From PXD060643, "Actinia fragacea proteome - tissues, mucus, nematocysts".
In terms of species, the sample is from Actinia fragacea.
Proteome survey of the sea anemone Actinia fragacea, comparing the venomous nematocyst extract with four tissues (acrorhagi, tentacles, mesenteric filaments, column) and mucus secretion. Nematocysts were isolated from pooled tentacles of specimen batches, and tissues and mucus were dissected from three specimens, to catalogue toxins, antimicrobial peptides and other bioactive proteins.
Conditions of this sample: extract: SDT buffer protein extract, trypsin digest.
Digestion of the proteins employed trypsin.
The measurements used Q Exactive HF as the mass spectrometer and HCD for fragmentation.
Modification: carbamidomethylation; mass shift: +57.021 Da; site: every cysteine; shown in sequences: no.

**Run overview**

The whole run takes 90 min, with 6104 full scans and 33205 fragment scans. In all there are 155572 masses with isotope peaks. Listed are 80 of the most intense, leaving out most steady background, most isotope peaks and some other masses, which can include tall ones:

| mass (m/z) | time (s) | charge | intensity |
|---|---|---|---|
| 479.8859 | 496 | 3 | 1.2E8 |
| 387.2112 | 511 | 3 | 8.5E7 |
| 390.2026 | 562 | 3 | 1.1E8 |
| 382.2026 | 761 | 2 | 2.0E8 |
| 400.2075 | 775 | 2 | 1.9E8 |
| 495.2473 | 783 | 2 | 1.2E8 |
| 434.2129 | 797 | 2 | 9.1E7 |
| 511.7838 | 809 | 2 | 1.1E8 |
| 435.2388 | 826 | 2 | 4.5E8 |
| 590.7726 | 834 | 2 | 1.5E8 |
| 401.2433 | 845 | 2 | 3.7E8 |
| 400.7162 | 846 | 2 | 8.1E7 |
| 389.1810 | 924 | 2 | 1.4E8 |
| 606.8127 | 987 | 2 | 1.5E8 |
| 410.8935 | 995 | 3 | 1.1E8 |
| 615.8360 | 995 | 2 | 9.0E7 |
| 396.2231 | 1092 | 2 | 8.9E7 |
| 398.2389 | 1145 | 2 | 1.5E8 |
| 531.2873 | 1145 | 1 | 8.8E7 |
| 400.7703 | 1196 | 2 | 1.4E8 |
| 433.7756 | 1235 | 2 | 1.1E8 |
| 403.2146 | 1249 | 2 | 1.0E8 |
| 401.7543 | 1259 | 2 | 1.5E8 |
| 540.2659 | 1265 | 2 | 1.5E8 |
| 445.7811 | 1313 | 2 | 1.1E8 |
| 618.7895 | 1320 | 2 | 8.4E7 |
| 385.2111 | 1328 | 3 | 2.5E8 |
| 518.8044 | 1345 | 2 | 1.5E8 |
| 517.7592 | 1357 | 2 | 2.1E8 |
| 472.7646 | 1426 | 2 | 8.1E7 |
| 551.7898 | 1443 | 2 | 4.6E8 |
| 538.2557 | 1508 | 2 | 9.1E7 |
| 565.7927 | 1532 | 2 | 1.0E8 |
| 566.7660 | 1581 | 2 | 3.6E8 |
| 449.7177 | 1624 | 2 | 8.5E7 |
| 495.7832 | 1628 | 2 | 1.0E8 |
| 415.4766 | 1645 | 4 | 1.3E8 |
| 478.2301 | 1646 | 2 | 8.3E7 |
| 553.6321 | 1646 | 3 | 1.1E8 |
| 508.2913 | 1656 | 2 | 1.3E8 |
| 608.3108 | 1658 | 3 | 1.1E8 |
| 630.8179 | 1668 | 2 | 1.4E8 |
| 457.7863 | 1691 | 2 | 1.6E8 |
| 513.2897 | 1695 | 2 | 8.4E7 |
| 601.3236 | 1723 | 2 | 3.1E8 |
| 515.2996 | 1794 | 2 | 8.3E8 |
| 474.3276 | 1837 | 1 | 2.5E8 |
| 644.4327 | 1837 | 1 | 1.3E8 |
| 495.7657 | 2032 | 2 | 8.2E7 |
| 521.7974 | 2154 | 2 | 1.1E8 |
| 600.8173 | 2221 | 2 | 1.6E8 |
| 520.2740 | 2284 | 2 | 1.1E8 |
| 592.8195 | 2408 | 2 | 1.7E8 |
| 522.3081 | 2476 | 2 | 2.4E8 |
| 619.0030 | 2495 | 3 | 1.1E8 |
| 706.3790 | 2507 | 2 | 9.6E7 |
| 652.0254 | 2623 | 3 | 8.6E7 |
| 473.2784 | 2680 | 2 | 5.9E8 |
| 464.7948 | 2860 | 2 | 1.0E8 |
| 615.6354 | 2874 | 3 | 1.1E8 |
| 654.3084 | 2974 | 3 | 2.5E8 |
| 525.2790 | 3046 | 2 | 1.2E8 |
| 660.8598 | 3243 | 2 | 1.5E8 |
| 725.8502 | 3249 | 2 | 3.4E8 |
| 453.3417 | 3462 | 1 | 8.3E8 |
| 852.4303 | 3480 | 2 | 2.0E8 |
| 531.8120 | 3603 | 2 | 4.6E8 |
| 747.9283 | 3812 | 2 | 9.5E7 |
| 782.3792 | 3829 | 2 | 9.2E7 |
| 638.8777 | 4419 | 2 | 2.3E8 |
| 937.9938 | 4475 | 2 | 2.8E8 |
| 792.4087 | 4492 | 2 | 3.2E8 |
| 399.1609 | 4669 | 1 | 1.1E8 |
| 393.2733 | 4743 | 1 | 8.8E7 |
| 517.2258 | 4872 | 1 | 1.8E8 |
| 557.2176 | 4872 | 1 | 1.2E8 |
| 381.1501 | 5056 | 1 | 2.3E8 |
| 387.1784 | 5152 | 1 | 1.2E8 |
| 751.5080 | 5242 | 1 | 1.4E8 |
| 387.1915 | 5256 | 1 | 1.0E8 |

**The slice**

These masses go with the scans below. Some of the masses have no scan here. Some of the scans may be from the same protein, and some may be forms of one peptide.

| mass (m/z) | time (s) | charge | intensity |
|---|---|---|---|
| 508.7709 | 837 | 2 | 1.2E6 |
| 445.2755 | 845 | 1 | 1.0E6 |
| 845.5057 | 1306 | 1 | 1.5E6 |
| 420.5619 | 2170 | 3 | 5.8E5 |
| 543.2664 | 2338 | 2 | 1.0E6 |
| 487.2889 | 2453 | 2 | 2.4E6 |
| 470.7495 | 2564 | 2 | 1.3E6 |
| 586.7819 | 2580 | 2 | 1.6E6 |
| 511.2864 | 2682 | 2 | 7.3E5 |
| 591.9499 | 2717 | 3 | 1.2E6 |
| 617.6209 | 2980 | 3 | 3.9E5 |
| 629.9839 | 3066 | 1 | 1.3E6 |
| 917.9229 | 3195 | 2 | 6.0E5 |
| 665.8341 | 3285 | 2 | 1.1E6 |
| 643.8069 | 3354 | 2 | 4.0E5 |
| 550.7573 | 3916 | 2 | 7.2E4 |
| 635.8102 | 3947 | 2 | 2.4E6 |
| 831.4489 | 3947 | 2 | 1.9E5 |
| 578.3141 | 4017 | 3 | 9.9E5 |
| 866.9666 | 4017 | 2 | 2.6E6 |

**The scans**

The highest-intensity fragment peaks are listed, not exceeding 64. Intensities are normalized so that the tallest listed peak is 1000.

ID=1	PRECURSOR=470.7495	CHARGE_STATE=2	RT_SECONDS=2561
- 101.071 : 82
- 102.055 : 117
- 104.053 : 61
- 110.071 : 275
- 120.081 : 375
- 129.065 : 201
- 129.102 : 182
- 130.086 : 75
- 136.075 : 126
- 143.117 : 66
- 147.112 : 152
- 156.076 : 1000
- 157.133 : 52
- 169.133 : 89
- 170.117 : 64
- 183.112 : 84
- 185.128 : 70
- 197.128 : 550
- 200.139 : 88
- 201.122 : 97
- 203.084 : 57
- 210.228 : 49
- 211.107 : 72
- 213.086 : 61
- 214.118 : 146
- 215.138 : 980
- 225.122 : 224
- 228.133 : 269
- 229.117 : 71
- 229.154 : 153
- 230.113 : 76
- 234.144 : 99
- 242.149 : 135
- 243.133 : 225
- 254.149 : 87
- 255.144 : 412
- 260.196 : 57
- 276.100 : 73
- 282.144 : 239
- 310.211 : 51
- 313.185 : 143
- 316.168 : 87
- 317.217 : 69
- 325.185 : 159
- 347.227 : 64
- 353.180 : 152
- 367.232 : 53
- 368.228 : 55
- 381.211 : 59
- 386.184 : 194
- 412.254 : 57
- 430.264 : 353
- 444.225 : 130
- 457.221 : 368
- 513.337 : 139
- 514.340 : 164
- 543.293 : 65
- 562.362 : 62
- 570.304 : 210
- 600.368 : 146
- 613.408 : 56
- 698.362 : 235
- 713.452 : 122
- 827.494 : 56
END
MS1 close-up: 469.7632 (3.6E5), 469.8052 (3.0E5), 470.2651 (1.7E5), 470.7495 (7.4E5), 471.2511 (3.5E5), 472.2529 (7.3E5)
Ions assigned:
101.071 GA-CO internal
102.055 a1
104.053 M immonium
110.071 H immonium
129.065 GA internal
156.076 y1
157.133 AL-CO internal
185.128 AL internal
203.084 AM internal
215.138 a2
225.122 b2-H2O
229.117 y4^2
242.149 IGA internal
243.133 b2
255.144 y2
282.144 b3-H2O
313.185 GALA internal
316.168 LAM internal
353.180 b4-H2O
386.184 y3
457.221 y4
570.304 y5
698.362 y7
Putative peptide: EIGALAMVH
Posterior probability: 99%
Source protein: dihydropyrimidinase (LOC116307765, A0A6P8JAU8, Actinia tenebrosa)

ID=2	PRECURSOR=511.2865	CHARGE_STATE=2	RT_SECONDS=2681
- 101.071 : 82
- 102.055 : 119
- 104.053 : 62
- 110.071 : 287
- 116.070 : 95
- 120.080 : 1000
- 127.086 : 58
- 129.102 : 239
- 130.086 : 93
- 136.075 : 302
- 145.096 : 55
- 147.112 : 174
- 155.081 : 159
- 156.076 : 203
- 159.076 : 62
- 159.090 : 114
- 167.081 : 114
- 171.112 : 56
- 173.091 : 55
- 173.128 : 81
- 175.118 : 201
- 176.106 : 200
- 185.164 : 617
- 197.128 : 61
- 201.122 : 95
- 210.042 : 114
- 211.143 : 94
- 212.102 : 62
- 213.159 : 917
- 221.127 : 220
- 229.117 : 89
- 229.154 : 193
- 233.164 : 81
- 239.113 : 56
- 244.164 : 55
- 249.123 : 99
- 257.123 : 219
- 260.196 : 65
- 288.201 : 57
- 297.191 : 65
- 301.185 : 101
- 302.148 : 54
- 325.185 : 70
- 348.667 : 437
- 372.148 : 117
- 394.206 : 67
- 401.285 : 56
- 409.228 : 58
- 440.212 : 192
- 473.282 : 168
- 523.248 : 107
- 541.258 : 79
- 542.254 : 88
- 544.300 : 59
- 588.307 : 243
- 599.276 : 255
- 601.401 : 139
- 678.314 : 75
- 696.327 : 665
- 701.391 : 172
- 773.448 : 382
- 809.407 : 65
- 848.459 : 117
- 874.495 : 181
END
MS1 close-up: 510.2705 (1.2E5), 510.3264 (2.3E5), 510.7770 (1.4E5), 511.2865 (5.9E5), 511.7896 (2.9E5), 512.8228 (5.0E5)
Ions assigned:
110.071 H immonium
156.076 y1
185.164 a2
212.102 PGG internal
213.159 b2
239.113 y2-H2O
257.123 y2
325.185 IPGG internal
348.667 y7^2
372.148 y3
440.212 PGGID internal
541.258 PGGIDT internal
542.254 y5
599.276 y6
678.314 y7-H2O
696.327 y7
809.407 y8
Putative peptide: LVIPGGIDTH
Posterior probability: 99%
Source protein: dihydropyrimidinase (LOC116307765, A0A6P8JAU8, Actinia tenebrosa)

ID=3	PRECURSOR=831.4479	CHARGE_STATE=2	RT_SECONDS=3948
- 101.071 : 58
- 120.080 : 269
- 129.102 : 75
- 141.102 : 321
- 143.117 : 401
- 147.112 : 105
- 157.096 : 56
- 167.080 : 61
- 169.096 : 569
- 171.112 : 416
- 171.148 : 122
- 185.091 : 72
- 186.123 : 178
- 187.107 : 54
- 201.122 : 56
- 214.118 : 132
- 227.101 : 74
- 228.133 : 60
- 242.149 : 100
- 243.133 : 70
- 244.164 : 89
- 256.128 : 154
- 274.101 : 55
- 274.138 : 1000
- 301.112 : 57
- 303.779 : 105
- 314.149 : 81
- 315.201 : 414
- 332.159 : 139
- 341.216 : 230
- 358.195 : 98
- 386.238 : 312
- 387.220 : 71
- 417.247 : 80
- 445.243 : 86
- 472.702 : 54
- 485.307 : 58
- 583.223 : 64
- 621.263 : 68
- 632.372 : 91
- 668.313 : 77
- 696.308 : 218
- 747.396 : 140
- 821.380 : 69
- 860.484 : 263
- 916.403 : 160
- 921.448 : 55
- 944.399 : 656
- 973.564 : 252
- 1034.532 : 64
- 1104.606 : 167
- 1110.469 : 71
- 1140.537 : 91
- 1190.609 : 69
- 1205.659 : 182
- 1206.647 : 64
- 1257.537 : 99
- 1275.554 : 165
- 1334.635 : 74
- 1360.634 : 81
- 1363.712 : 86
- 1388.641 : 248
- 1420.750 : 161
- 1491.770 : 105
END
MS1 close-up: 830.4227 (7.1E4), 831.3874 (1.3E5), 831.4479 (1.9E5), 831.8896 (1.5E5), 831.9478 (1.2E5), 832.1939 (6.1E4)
Ions assigned:
120.080 F immonium
129.102 y1-H2O
143.117 a2
147.112 y1
171.112 b2
201.122 y2-NH3
228.133 VAG internal
242.149 b3
315.201 y3
386.238 y4
485.307 y5
632.372 y6
747.396 y7
860.484 y8
973.564 y9
1104.606 y10
1205.659 y11
1363.712 y13
1420.750 y14
1491.770 y15
Putative peptide: AVAGGTTMIIDFVAPAK
Posterior probability: 99%
Source protein: dihydropyrimidinase (LOC116307765, A0A6P8JAU8, Actinia tenebrosa)

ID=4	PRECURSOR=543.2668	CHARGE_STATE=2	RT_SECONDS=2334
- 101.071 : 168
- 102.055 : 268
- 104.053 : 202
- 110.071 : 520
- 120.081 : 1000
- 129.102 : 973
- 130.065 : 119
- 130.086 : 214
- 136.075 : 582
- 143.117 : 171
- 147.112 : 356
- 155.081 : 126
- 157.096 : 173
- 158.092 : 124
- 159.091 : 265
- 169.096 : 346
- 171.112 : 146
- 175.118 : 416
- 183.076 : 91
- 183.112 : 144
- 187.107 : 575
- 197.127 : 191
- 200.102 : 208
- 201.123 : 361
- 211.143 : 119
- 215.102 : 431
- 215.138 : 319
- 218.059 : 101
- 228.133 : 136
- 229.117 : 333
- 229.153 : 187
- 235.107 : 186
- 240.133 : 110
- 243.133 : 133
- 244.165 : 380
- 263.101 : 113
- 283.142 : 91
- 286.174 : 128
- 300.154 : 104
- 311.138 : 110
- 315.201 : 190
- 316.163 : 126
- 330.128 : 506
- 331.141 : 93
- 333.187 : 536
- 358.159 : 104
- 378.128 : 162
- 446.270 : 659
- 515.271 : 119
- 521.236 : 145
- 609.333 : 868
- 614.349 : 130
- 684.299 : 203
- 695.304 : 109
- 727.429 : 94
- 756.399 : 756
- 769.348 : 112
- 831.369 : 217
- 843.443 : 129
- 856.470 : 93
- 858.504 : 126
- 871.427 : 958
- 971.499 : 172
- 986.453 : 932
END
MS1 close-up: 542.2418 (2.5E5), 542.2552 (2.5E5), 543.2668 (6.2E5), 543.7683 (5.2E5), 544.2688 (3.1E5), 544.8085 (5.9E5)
Ions assigned:
120.081 F immonium
136.075 Y immonium
143.117 IG-CO internal
158.092 y1-NH3
171.112 IG internal
175.118 y1
187.107 a2
215.102 b2
235.107 DF-CO internal
263.101 DF internal
283.142 FY-CO internal
311.138 FY internal
316.163 y3-NH3
330.128 b3
333.187 y3
378.128 DDF internal
446.270 y4
609.333 y5
756.399 y6
871.427 y7
986.453 y8
Putative peptide: VDDFYIGTR
Posterior probability: 99%
Source protein: dihydropyrimidinase (LOC116307765, A0A6P8JAU8, Actinia tenebrosa)

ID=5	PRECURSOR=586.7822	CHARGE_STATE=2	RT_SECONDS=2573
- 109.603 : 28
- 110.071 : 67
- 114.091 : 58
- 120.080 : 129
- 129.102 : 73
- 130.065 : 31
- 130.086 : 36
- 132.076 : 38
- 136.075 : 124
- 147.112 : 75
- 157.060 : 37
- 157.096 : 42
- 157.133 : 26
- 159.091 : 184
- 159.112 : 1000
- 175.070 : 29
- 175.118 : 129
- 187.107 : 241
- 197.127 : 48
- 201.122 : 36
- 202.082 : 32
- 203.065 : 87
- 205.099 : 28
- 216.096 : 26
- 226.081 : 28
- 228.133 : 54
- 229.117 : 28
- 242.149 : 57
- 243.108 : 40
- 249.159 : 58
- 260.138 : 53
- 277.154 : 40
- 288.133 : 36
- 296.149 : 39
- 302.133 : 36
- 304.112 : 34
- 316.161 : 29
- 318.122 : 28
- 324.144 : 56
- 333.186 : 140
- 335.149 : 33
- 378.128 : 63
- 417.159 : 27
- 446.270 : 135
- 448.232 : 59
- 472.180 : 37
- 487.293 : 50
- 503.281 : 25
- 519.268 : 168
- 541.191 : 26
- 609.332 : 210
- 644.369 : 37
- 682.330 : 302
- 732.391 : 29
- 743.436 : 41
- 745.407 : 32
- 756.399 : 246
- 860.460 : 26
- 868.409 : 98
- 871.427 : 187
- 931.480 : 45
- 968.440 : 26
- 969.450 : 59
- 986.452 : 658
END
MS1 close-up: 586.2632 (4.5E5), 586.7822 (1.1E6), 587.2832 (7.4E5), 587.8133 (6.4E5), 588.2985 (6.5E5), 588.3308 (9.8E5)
Relative to scan 4, this peptide measures about 87.03 Da heavier. Shared peaks include that scan's y1, y3, y4, y5, y6, y7 and y8. Shifted by that mass: scan 4's b2 to 302.133 (b3 here), b3 to 417.159 (b4 here).
Ions assigned:
120.080 F immonium
136.075 Y immonium
159.112 a2
175.118 y1
187.107 b2
249.159 YI-CO internal
277.154 YI internal
302.133 b3
316.161 y3-NH3
333.186 y3
378.128 DDF internal
417.159 b4
446.270 y4
541.191 DDFY internal
609.332 y5
756.399 y6
871.427 y7
968.440 y8-H2O
986.452 y8
Putative peptide: SVDDFYIGTR
Posterior probability: 99%
Source protein: dihydropyrimidinase (LOC116307765, A0A6P8JAU8, Actinia tenebrosa)

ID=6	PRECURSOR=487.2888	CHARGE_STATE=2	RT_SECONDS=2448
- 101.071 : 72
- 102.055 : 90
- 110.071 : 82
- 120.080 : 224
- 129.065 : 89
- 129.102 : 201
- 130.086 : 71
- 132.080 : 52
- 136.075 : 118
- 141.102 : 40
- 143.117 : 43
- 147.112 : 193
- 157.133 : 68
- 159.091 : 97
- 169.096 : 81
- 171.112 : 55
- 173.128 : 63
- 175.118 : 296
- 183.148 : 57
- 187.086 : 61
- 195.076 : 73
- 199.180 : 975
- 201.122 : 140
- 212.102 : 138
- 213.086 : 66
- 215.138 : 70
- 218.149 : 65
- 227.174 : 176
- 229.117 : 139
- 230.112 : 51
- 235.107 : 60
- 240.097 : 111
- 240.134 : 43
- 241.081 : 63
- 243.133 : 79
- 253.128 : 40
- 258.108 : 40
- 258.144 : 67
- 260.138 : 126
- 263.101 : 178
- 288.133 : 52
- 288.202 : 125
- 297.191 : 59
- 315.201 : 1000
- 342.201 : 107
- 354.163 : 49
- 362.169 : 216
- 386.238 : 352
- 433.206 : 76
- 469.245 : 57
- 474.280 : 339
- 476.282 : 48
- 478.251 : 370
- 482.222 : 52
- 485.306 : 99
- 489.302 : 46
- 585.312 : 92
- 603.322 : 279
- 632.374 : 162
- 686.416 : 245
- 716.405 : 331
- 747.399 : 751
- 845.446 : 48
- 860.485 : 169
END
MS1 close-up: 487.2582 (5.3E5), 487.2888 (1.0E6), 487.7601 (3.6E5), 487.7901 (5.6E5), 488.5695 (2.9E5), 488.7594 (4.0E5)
Compared with scan 3, the neutral mass is about 688.32 Da lighter. The peaks in common include that scan's y1, y3, y4, y5, y6, y7 and y8.
Ions assigned:
120.080 F immonium
129.102 y1-H2O
130.086 y1-NH3
141.102 AP-CO internal
143.117 VA-CO internal
147.112 y1
169.096 AP internal
171.112 VA internal
199.180 a2
201.122 y2-NH3
218.149 y2
227.174 b2
229.117 ID internal
235.107 DF-CO internal
240.134 APA internal
263.101 DF internal
297.191 y3-H2O
315.201 y3
342.201 b3
362.169 DFV internal
386.238 y4
433.206 DFVA internal
485.306 y5
632.374 y6
747.399 y7
860.485 y8
Putative peptide: IIDFVAPAK
Posterior probability: 99%
Source protein: dihydropyrimidinase (LOC116307765, A0A6P8JAU8, Actinia tenebrosa)

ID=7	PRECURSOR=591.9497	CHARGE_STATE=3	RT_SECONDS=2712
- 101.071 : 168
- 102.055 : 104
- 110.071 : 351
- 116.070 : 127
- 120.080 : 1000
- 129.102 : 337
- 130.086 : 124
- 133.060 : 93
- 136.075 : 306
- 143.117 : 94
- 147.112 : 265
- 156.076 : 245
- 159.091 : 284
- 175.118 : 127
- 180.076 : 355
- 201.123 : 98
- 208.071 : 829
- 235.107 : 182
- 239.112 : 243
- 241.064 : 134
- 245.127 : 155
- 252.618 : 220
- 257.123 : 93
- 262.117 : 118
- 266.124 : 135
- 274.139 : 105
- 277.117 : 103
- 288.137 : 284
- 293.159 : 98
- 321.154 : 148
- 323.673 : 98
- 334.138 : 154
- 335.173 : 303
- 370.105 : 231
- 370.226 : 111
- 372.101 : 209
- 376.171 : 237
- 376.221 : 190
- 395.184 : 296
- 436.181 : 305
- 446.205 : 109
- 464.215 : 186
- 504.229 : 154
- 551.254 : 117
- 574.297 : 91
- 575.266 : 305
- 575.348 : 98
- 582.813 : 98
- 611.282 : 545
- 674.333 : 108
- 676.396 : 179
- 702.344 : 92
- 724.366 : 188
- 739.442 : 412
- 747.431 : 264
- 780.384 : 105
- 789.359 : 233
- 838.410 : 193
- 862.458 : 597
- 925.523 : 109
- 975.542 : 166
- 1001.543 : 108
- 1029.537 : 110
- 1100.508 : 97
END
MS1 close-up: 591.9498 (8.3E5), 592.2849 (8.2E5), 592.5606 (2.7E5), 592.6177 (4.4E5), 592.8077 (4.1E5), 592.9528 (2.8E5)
Ions assigned:
101.071 Q immonium
102.055 E immonium
110.071 H immonium
120.080 F immonium
129.102 y1-H2O
130.086 y1-NH3
147.112 y1
239.112 b2
252.618 b4^2
288.137 b5^2
334.138 FEG internal
335.173 y3
376.171 b3
395.184 b7^2
446.205 y4-H2O
464.215 y4
504.229 b4
575.266 b5
611.282 y5
674.333 b6
724.366 y6
789.359 b7
838.410 y7
1100.508 y9
Putative peptide: THHQAVDFNIFEGMK
Posterior probability: 99%
Source protein: dihydropyrimidinase (LOC116307765, A0A6P8JAU8, Actinia tenebrosa)

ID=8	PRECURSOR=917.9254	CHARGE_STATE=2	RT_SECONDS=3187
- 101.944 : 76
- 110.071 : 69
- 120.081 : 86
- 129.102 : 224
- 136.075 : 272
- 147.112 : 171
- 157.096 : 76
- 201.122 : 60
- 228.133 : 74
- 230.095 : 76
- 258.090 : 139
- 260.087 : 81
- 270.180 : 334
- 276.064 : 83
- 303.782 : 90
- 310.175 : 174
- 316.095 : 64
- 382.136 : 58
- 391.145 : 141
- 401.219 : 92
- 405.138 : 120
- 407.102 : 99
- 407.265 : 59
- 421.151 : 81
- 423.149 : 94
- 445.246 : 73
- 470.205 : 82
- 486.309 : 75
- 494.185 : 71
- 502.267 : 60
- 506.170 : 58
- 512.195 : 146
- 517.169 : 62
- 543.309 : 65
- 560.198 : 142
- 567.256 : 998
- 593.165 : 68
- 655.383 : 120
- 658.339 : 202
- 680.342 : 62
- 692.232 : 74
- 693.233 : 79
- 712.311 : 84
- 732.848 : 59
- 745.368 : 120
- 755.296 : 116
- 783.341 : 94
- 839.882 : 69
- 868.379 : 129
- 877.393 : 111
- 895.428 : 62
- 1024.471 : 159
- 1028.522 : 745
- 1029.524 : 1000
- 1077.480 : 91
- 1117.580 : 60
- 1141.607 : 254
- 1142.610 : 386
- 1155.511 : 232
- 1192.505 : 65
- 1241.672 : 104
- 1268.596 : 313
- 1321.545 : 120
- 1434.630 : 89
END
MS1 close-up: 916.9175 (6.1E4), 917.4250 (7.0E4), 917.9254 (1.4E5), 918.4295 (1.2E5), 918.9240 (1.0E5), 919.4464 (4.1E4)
Ions assigned:
110.071 H immonium
129.102 a2
136.075 Y immonium
147.112 y1
157.096 b2
270.180 b3
310.175 y2
382.136 EDH internal
401.219 b4
421.151 PCY internal
470.205 y3
567.256 y4
680.342 y5
783.341 y12^2
839.882 y13^2
895.428 b8
1024.471 b9
1077.480 y8
1155.511 b10
1192.505 y9
1268.596 b11
1321.545 y10
1434.630 y11
Putative peptide: GVLMLEDHEMIPCYK
Posterior probability: 99%
Source protein: dihydropyrimidinase (LOC116307765, A0A6P8JAU8, Actinia tenebrosa)

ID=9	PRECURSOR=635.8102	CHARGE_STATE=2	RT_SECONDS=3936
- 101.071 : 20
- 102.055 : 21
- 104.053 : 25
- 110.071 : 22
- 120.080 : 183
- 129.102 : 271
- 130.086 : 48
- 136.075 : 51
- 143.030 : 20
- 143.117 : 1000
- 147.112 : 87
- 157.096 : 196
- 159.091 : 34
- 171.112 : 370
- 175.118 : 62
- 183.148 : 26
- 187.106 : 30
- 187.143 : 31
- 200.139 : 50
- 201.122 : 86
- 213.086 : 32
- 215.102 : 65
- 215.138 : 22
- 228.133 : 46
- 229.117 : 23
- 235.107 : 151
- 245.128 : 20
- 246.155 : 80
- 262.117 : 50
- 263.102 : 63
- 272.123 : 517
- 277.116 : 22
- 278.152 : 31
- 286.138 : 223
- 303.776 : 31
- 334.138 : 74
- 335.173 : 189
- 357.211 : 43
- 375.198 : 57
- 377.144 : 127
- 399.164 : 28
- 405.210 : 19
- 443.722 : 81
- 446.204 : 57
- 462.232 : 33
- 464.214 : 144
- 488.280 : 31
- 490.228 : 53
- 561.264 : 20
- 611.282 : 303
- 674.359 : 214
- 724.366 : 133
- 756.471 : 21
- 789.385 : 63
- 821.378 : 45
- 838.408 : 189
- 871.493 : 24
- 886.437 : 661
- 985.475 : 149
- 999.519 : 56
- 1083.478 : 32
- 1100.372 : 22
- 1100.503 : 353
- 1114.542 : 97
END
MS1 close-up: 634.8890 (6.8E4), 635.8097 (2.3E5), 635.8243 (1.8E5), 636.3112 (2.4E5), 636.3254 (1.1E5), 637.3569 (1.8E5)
Compared with scan 7, the neutral mass is about 503.22 Da lighter. Recurring here: scan 7's y1, y3, y4, y5, y6, y7 and y9. Shifted by that mass: that scan's b6 to 171.112 (b2 here), b7 to 286.138 (b3 here).
Ions assigned:
102.055 E immonium
104.053 M immonium
120.080 F immonium
129.102 y1-H2O
130.086 y1-NH3
143.117 a2
147.112 y1
171.112 b2
187.106 VD-CO internal
200.139 NI-CO internal
215.102 VD internal
228.133 NI internal
235.107 DF-CO internal
262.117 FN internal
263.102 DF internal
277.116 FE internal
278.152 y2
286.138 b3
334.138 FEG internal
335.173 y3
375.198 FNI internal
377.144 DFN internal
446.204 y4-H2O
464.214 y4
490.228 DFNI internal
611.282 y5
724.366 y6
789.385 b7-H2O
821.378 y7-NH3
838.408 y7
985.475 y8
1083.478 y9-NH3
1100.503 y9
Putative peptide: AVDFNIFEGMK
Posterior probability: 99%
Source protein: dihydropyrimidinase (LOC116307765, A0A6P8JAU8, Actinia tenebrosa)

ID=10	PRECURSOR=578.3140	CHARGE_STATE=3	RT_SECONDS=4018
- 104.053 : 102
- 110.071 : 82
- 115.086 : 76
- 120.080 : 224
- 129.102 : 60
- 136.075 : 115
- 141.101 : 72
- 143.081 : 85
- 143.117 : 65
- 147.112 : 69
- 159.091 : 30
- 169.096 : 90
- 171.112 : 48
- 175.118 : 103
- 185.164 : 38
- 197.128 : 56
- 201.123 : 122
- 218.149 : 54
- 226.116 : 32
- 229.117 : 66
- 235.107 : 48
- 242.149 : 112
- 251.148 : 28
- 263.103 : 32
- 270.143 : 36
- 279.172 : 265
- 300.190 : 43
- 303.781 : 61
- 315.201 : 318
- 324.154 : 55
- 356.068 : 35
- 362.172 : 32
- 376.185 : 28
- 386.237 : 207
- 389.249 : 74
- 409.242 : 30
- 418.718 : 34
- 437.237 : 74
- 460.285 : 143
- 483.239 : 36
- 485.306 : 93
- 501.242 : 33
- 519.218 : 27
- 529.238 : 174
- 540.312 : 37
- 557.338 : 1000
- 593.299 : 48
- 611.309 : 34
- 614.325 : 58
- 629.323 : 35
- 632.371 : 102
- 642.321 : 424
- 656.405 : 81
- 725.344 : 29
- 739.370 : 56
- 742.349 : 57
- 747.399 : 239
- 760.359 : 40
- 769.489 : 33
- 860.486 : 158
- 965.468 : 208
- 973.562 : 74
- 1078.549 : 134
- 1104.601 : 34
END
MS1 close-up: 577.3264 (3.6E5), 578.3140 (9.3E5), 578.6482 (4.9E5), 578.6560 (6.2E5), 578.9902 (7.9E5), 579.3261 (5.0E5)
Against scan 3, the neutral mass is about 71.04 Da heavier. Recurring here: that scan's y3, y4, y5, y6, y7, y8, y9 and y10. Moved by the same mass: that scan's b2 to 242.149 (b3 here).
Ions assigned:
104.053 M immonium
115.086 a2
120.080 F immonium
129.102 y1-H2O
143.081 b2
147.112 y1
201.123 y2-NH3
218.149 y2
242.149 b3
315.201 y3
362.172 DFV internal
376.185 IDF internal
386.237 y4
485.306 y5
611.309 b8-H2O
629.323 b8
632.371 y6
742.349 b9-H2O
747.399 y7
760.359 b9
860.486 y8
973.562 y9
1104.601 y10
Putative peptide: AAVAGGTTMIIDFVAPAK
Posterior probability: 99%
Source protein: dihydropyrimidinase (LOC116307765, A0A6P8JAU8, Actinia tenebrosa)
Apparently also in the isolation window: DYLHLPPEIVPATLR, charge 3, m/z 578.66; its peaks: y1 175.118, y3 389.249, y4 460.285, b4 529.238, y5 557.338, b5 642.321, y6 656.405, b6 739.370, y7 769.489, b8 965.468, b9 1078.549

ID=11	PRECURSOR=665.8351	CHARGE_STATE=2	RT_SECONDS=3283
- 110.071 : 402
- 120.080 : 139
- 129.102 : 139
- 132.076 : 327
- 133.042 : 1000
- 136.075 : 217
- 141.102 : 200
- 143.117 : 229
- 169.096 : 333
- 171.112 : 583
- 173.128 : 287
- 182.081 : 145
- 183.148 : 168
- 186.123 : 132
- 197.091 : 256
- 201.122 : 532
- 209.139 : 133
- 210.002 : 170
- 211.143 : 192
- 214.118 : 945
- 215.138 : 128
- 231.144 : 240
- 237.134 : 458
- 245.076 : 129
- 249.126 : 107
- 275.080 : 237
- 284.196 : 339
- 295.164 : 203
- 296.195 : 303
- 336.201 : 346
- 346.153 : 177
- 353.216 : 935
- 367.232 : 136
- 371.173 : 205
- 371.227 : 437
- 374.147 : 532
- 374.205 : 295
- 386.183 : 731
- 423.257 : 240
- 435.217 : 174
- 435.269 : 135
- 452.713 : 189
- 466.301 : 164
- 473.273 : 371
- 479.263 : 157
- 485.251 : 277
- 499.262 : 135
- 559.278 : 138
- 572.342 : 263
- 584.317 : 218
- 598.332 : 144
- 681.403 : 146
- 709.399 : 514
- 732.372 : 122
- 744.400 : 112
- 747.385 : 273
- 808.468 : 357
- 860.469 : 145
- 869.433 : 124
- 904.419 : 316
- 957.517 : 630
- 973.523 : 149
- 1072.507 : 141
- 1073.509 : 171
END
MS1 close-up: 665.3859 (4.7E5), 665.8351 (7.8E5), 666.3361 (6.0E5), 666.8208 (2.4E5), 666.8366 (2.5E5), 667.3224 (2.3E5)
Ions assigned:
110.071 H immonium
133.042 C(cam) immonium
136.075 Y immonium
186.123 a2
197.091 b2-NH3
214.118 b2
249.126 y2
336.201 VVH internal
346.153 a3
371.173 CPL internal
374.147 b3
374.205 PLY internal
386.183 y3
435.269 VVHV internal
473.273 PLYV internal
479.263 y8^2
485.251 y4
499.262 YVVH internal
559.278 y9^2
572.342 PLYVV internal
584.317 y5
709.399 PLYVVH internal
747.385 y6
860.469 y7
957.517 y8
Putative peptide: VNCPLYVVHVM
Posterior probability: 99%
Source protein: dihydropyrimidinase (LOC116307765, A0A6P8JAU8, Actinia tenebrosa)

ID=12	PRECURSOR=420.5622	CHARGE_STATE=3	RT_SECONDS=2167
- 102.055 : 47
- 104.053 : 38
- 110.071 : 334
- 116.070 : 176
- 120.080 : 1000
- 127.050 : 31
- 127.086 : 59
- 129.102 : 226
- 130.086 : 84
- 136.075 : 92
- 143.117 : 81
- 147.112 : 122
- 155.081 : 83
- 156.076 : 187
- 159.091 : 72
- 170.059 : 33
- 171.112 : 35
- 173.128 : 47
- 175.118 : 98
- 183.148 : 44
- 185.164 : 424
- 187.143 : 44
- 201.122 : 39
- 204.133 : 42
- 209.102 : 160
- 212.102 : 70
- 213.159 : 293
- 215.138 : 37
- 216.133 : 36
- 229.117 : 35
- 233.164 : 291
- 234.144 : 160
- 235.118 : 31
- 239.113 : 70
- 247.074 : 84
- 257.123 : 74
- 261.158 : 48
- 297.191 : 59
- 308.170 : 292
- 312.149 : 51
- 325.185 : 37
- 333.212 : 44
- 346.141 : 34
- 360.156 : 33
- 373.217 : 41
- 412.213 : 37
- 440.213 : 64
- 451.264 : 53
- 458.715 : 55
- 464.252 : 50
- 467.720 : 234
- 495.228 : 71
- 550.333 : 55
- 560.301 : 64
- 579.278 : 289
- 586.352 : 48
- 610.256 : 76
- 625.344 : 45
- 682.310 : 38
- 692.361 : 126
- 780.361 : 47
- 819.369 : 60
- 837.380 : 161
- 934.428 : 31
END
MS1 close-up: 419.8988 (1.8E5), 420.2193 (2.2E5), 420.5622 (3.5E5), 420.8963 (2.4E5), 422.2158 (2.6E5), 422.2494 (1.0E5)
Compared with scan 2, this peptide measures about 238.11 Da heavier. Recurring here: scan 2's b2, y1 and y2. Shifted by that mass, divided by the ion's charge: scan 2's y3 to 610.256 (y5 here), y5 to 780.361 (y7 here), y6 to 837.380 (y8 here), y7 to 934.428 (y9 here), y7^2 to 467.720 (y9^2 here).
Ions assigned:
110.071 H immonium
156.076 y1
185.164 a2
212.102 PGG internal
213.159 b2
239.113 y2-H2O
257.123 y2
312.149 y9^3
325.185 IPGG internal
440.213 PGGID internal
458.715 y9-H2O^2
467.720 y9^2
495.228 y4
610.256 y5
780.361 y7
819.369 y8-H2O
837.380 y8
934.428 y9
Putative peptide: LVIPGGIDTHTH
Posterior probability: 99%
Source protein: dihydropyrimidinase (LOC116307765, A0A6P8JAU8, Actinia tenebrosa)

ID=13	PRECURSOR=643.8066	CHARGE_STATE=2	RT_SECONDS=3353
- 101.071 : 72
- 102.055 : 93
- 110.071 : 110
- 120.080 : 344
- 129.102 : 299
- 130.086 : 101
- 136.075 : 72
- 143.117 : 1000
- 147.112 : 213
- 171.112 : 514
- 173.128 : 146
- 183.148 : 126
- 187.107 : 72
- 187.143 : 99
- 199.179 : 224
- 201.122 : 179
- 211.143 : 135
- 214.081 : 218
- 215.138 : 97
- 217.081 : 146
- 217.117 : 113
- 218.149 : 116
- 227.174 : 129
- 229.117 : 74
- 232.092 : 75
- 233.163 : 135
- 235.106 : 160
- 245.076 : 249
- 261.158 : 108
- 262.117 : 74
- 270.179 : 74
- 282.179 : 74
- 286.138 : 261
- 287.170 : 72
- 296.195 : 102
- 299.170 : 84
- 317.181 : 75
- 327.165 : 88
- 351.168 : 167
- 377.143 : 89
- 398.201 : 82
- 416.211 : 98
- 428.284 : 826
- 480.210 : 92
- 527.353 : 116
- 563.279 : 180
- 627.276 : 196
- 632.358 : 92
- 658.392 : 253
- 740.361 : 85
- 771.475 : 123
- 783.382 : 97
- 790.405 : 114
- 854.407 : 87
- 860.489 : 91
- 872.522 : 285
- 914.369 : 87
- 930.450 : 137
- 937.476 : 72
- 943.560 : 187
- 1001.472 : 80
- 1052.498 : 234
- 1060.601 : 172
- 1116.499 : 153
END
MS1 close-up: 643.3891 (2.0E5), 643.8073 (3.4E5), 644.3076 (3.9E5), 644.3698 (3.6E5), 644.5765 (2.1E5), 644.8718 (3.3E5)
Relative to scan 9, the neutral mass is about 15.99 Da heavier. Shared peaks include that scan's b2, b3 and y1. Shifted by that mass: that scan's y3 to 351.168, y4 to 480.210, y5 to 627.276, y6 to 740.361, y7 to 854.407.
Ions assigned:
102.055 E immonium
120.080 F immonium
129.102 y1-H2O
130.086 y1-NH3
143.117 a2
147.112 y1
171.112 b2
286.138 b3
287.170 y3-CH4SO
351.168 y3
377.143 DFN internal
416.211 y4-CH4SO
480.210 y4
563.279 y5-CH4SO
627.276 y5
740.361 y6
790.405 y7-CH4SO
854.407 y7
937.476 y8-CH4SO
1001.472 y8
1052.498 y9-CH4SO
1116.499 y9
Putative peptide: AVDFNIFEGM(+15.99)K
Posterior probability: 99%
Source protein: dihydropyrimidinase (LOC116307765, A0A6P8JAU8, Actinia tenebrosa)

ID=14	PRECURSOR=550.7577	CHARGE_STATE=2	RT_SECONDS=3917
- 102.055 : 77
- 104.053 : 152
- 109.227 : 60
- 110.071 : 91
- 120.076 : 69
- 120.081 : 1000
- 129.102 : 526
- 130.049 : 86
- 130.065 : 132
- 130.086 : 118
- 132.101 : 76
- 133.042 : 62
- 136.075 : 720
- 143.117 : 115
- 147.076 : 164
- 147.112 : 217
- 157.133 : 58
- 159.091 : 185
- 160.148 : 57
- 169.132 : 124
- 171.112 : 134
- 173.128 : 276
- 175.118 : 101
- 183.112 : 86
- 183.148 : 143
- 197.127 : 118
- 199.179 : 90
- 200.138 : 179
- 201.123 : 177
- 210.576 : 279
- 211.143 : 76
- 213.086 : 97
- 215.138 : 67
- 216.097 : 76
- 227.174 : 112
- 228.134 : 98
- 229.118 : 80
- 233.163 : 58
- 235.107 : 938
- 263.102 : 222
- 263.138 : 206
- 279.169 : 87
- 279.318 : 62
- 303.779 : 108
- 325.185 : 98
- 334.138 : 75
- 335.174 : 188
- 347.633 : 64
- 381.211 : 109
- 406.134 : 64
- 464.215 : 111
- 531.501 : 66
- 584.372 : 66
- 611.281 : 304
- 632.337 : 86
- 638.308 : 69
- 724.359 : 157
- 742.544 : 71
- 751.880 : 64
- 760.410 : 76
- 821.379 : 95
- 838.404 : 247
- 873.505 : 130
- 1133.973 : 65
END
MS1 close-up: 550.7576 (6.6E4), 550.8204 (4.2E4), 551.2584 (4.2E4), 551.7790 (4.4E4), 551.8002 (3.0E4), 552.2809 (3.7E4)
Compared with scan 9, the neutral mass is about 170.11 Da lighter. Recurring here: scan 9's y1, y3, y4, y5, y6 and y7.
Ions assigned:
102.055 E immonium
104.053 M immonium
120.081 F immonium
129.102 y1-H2O
130.086 y1-NH3
147.112 y1
235.107 a2
263.102 b2
334.138 FEG internal
335.174 y3
464.215 y4
611.281 y5
724.359 y6
821.379 y7-NH3
838.404 y7
Putative peptide: DFNIFEGMK
Posterior probability: 99%
Source protein: dihydropyrimidinase (LOC116307765, A0A6P8JAU8, Actinia tenebrosa)

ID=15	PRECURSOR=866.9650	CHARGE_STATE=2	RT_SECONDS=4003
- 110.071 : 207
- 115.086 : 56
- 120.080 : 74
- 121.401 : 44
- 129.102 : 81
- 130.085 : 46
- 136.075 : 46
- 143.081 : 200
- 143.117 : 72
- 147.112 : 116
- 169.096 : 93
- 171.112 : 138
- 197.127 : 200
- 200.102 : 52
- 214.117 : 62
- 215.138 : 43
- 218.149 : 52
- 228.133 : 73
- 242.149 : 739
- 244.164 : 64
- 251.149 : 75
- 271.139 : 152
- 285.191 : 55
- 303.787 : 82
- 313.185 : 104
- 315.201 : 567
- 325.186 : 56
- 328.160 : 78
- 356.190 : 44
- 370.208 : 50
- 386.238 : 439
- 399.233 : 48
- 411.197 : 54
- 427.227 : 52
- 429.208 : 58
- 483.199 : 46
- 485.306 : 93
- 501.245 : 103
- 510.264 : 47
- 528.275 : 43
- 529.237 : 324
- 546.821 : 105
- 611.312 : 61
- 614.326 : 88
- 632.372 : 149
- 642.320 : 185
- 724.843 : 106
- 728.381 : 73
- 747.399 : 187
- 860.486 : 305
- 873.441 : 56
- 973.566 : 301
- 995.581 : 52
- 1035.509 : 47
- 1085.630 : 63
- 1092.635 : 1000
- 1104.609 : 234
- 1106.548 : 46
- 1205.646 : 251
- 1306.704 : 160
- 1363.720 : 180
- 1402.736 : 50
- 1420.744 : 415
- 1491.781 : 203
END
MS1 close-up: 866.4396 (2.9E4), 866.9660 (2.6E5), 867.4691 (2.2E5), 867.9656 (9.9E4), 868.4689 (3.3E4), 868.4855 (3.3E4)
Same neutral mass as scan 10, in a different charge state and at about the same time. Recurring here: scan 10's y3, y4, y5, y6, y7, y8, y9 and y10.
Ions assigned:
115.086 a2
120.080 F immonium
129.102 y1-H2O
130.085 y1-NH3
143.081 b2
143.117 AV-CO internal
147.112 y1
169.096 AP internal
171.112 AV internal
218.149 y2
228.133 VAG internal
242.149 b3
285.191 a4
313.185 b4
315.201 y3
370.208 b5
386.238 y4
399.233 a6
427.227 b6
485.306 y5
510.264 b7-H2O
528.275 b7
611.312 b8-H2O
632.372 y6
747.399 y7
860.486 y8
873.441 b10
973.566 y9
1104.609 y10
1205.646 y11
1306.704 y12
1363.720 y13
1402.736 y14-H2O
1420.744 y14
1491.781 y15
Putative peptide: AAVAGGTTMIIDFVAPAK
Posterior probability: 99%
Source protein: dihydropyrimidinase (LOC116307765, A0A6P8JAU8, Actinia tenebrosa)

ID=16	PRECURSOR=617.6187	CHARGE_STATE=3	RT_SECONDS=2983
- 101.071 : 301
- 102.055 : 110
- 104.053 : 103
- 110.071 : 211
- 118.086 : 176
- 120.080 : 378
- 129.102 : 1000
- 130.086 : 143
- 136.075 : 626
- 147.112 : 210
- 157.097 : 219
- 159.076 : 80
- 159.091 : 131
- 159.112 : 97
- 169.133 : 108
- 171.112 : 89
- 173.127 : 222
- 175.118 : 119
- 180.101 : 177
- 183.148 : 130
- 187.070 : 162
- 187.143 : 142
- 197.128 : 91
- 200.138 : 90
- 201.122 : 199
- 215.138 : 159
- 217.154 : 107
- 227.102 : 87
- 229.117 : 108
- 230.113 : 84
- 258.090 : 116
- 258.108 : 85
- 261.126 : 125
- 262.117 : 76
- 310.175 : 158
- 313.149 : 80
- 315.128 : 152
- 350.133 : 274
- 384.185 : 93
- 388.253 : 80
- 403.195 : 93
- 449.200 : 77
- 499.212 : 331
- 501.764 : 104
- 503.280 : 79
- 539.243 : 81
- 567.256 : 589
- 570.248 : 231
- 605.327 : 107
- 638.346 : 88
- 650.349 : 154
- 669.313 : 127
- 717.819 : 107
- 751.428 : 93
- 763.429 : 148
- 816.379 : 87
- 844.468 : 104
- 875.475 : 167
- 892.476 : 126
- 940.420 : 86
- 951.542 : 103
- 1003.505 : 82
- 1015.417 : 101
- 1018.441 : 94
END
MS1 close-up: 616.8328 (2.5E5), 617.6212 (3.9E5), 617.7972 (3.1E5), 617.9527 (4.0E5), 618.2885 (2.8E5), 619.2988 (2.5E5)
Against scan 8, this peptide measures about 16.00 Da heavier. Recurring here: scan 8's b2, y1, y2 and y4.
Ions assigned:
102.055 E immonium
104.053 M immonium
110.071 H immonium
129.102 a2
130.086 y1-NH3
136.075 Y immonium
147.112 y1
157.097 b2
310.175 y2
539.243 y8^2
567.256 y4
717.819 y11^2
940.420 y7
Putative peptide: GVLM(+15.99)LEDHEMIPCYK
Posterior probability: 99%
Source protein: dihydropyrimidinase (LOC116307765, A0A6P8JAU8, Actinia tenebrosa)

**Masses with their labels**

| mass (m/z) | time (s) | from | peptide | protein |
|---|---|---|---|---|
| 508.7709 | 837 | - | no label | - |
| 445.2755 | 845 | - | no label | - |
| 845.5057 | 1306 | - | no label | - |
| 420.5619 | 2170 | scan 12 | LVIPGGIDTHTH | dihydropyrimidinase (A0A6P8JAU8) |
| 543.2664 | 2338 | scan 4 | VDDFYIGTR | dihydropyrimidinase (A0A6P8JAU8) |
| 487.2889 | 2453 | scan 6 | IIDFVAPAK | dihydropyrimidinase (A0A6P8JAU8) |
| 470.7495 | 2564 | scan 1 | EIGALAMVH | dihydropyrimidinase (A0A6P8JAU8) |
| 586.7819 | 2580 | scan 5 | SVDDFYIGTR | dihydropyrimidinase (A0A6P8JAU8) |
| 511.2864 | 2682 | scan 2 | LVIPGGIDTH | dihydropyrimidinase (A0A6P8JAU8) |
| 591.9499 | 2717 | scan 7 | THHQAVDFNIFEGMK | dihydropyrimidinase (A0A6P8JAU8) |
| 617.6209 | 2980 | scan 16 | GVLM(+15.99)LEDHEMIPCYK | dihydropyrimidinase (A0A6P8JAU8) |
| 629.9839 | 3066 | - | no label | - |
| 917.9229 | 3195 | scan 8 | GVLMLEDHEMIPCYK | dihydropyrimidinase (A0A6P8JAU8) |
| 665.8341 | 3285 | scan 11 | VNCPLYVVHVM | dihydropyrimidinase (A0A6P8JAU8) |
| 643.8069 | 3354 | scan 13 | AVDFNIFEGM(+15.99)K | dihydropyrimidinase (A0A6P8JAU8) |
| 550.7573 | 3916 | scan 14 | DFNIFEGMK | dihydropyrimidinase (A0A6P8JAU8) |
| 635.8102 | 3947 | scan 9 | AVDFNIFEGMK | dihydropyrimidinase (A0A6P8JAU8) |
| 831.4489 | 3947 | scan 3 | AVAGGTTMIIDFVAPAK | dihydropyrimidinase (A0A6P8JAU8) |
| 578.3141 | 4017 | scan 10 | AAVAGGTTMIIDFVAPAK | dihydropyrimidinase (A0A6P8JAU8) |
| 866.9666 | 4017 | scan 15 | AAVAGGTTMIIDFVAPAK | dihydropyrimidinase (A0A6P8JAU8) |

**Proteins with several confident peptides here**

- Scans 1, 2, 3, 4, 5, 6, 7, 8, 9, 10, 11, 12, 13, 14, 15 and 16: 13 peptides of dihydropyrimidinase (LOC116307765, A0A6P8JAU8, Actinia tenebrosa). These scans cover residues 58-69, 79-106, 166-180, 184-192, 240-250 and 418-432 of its 568 residues.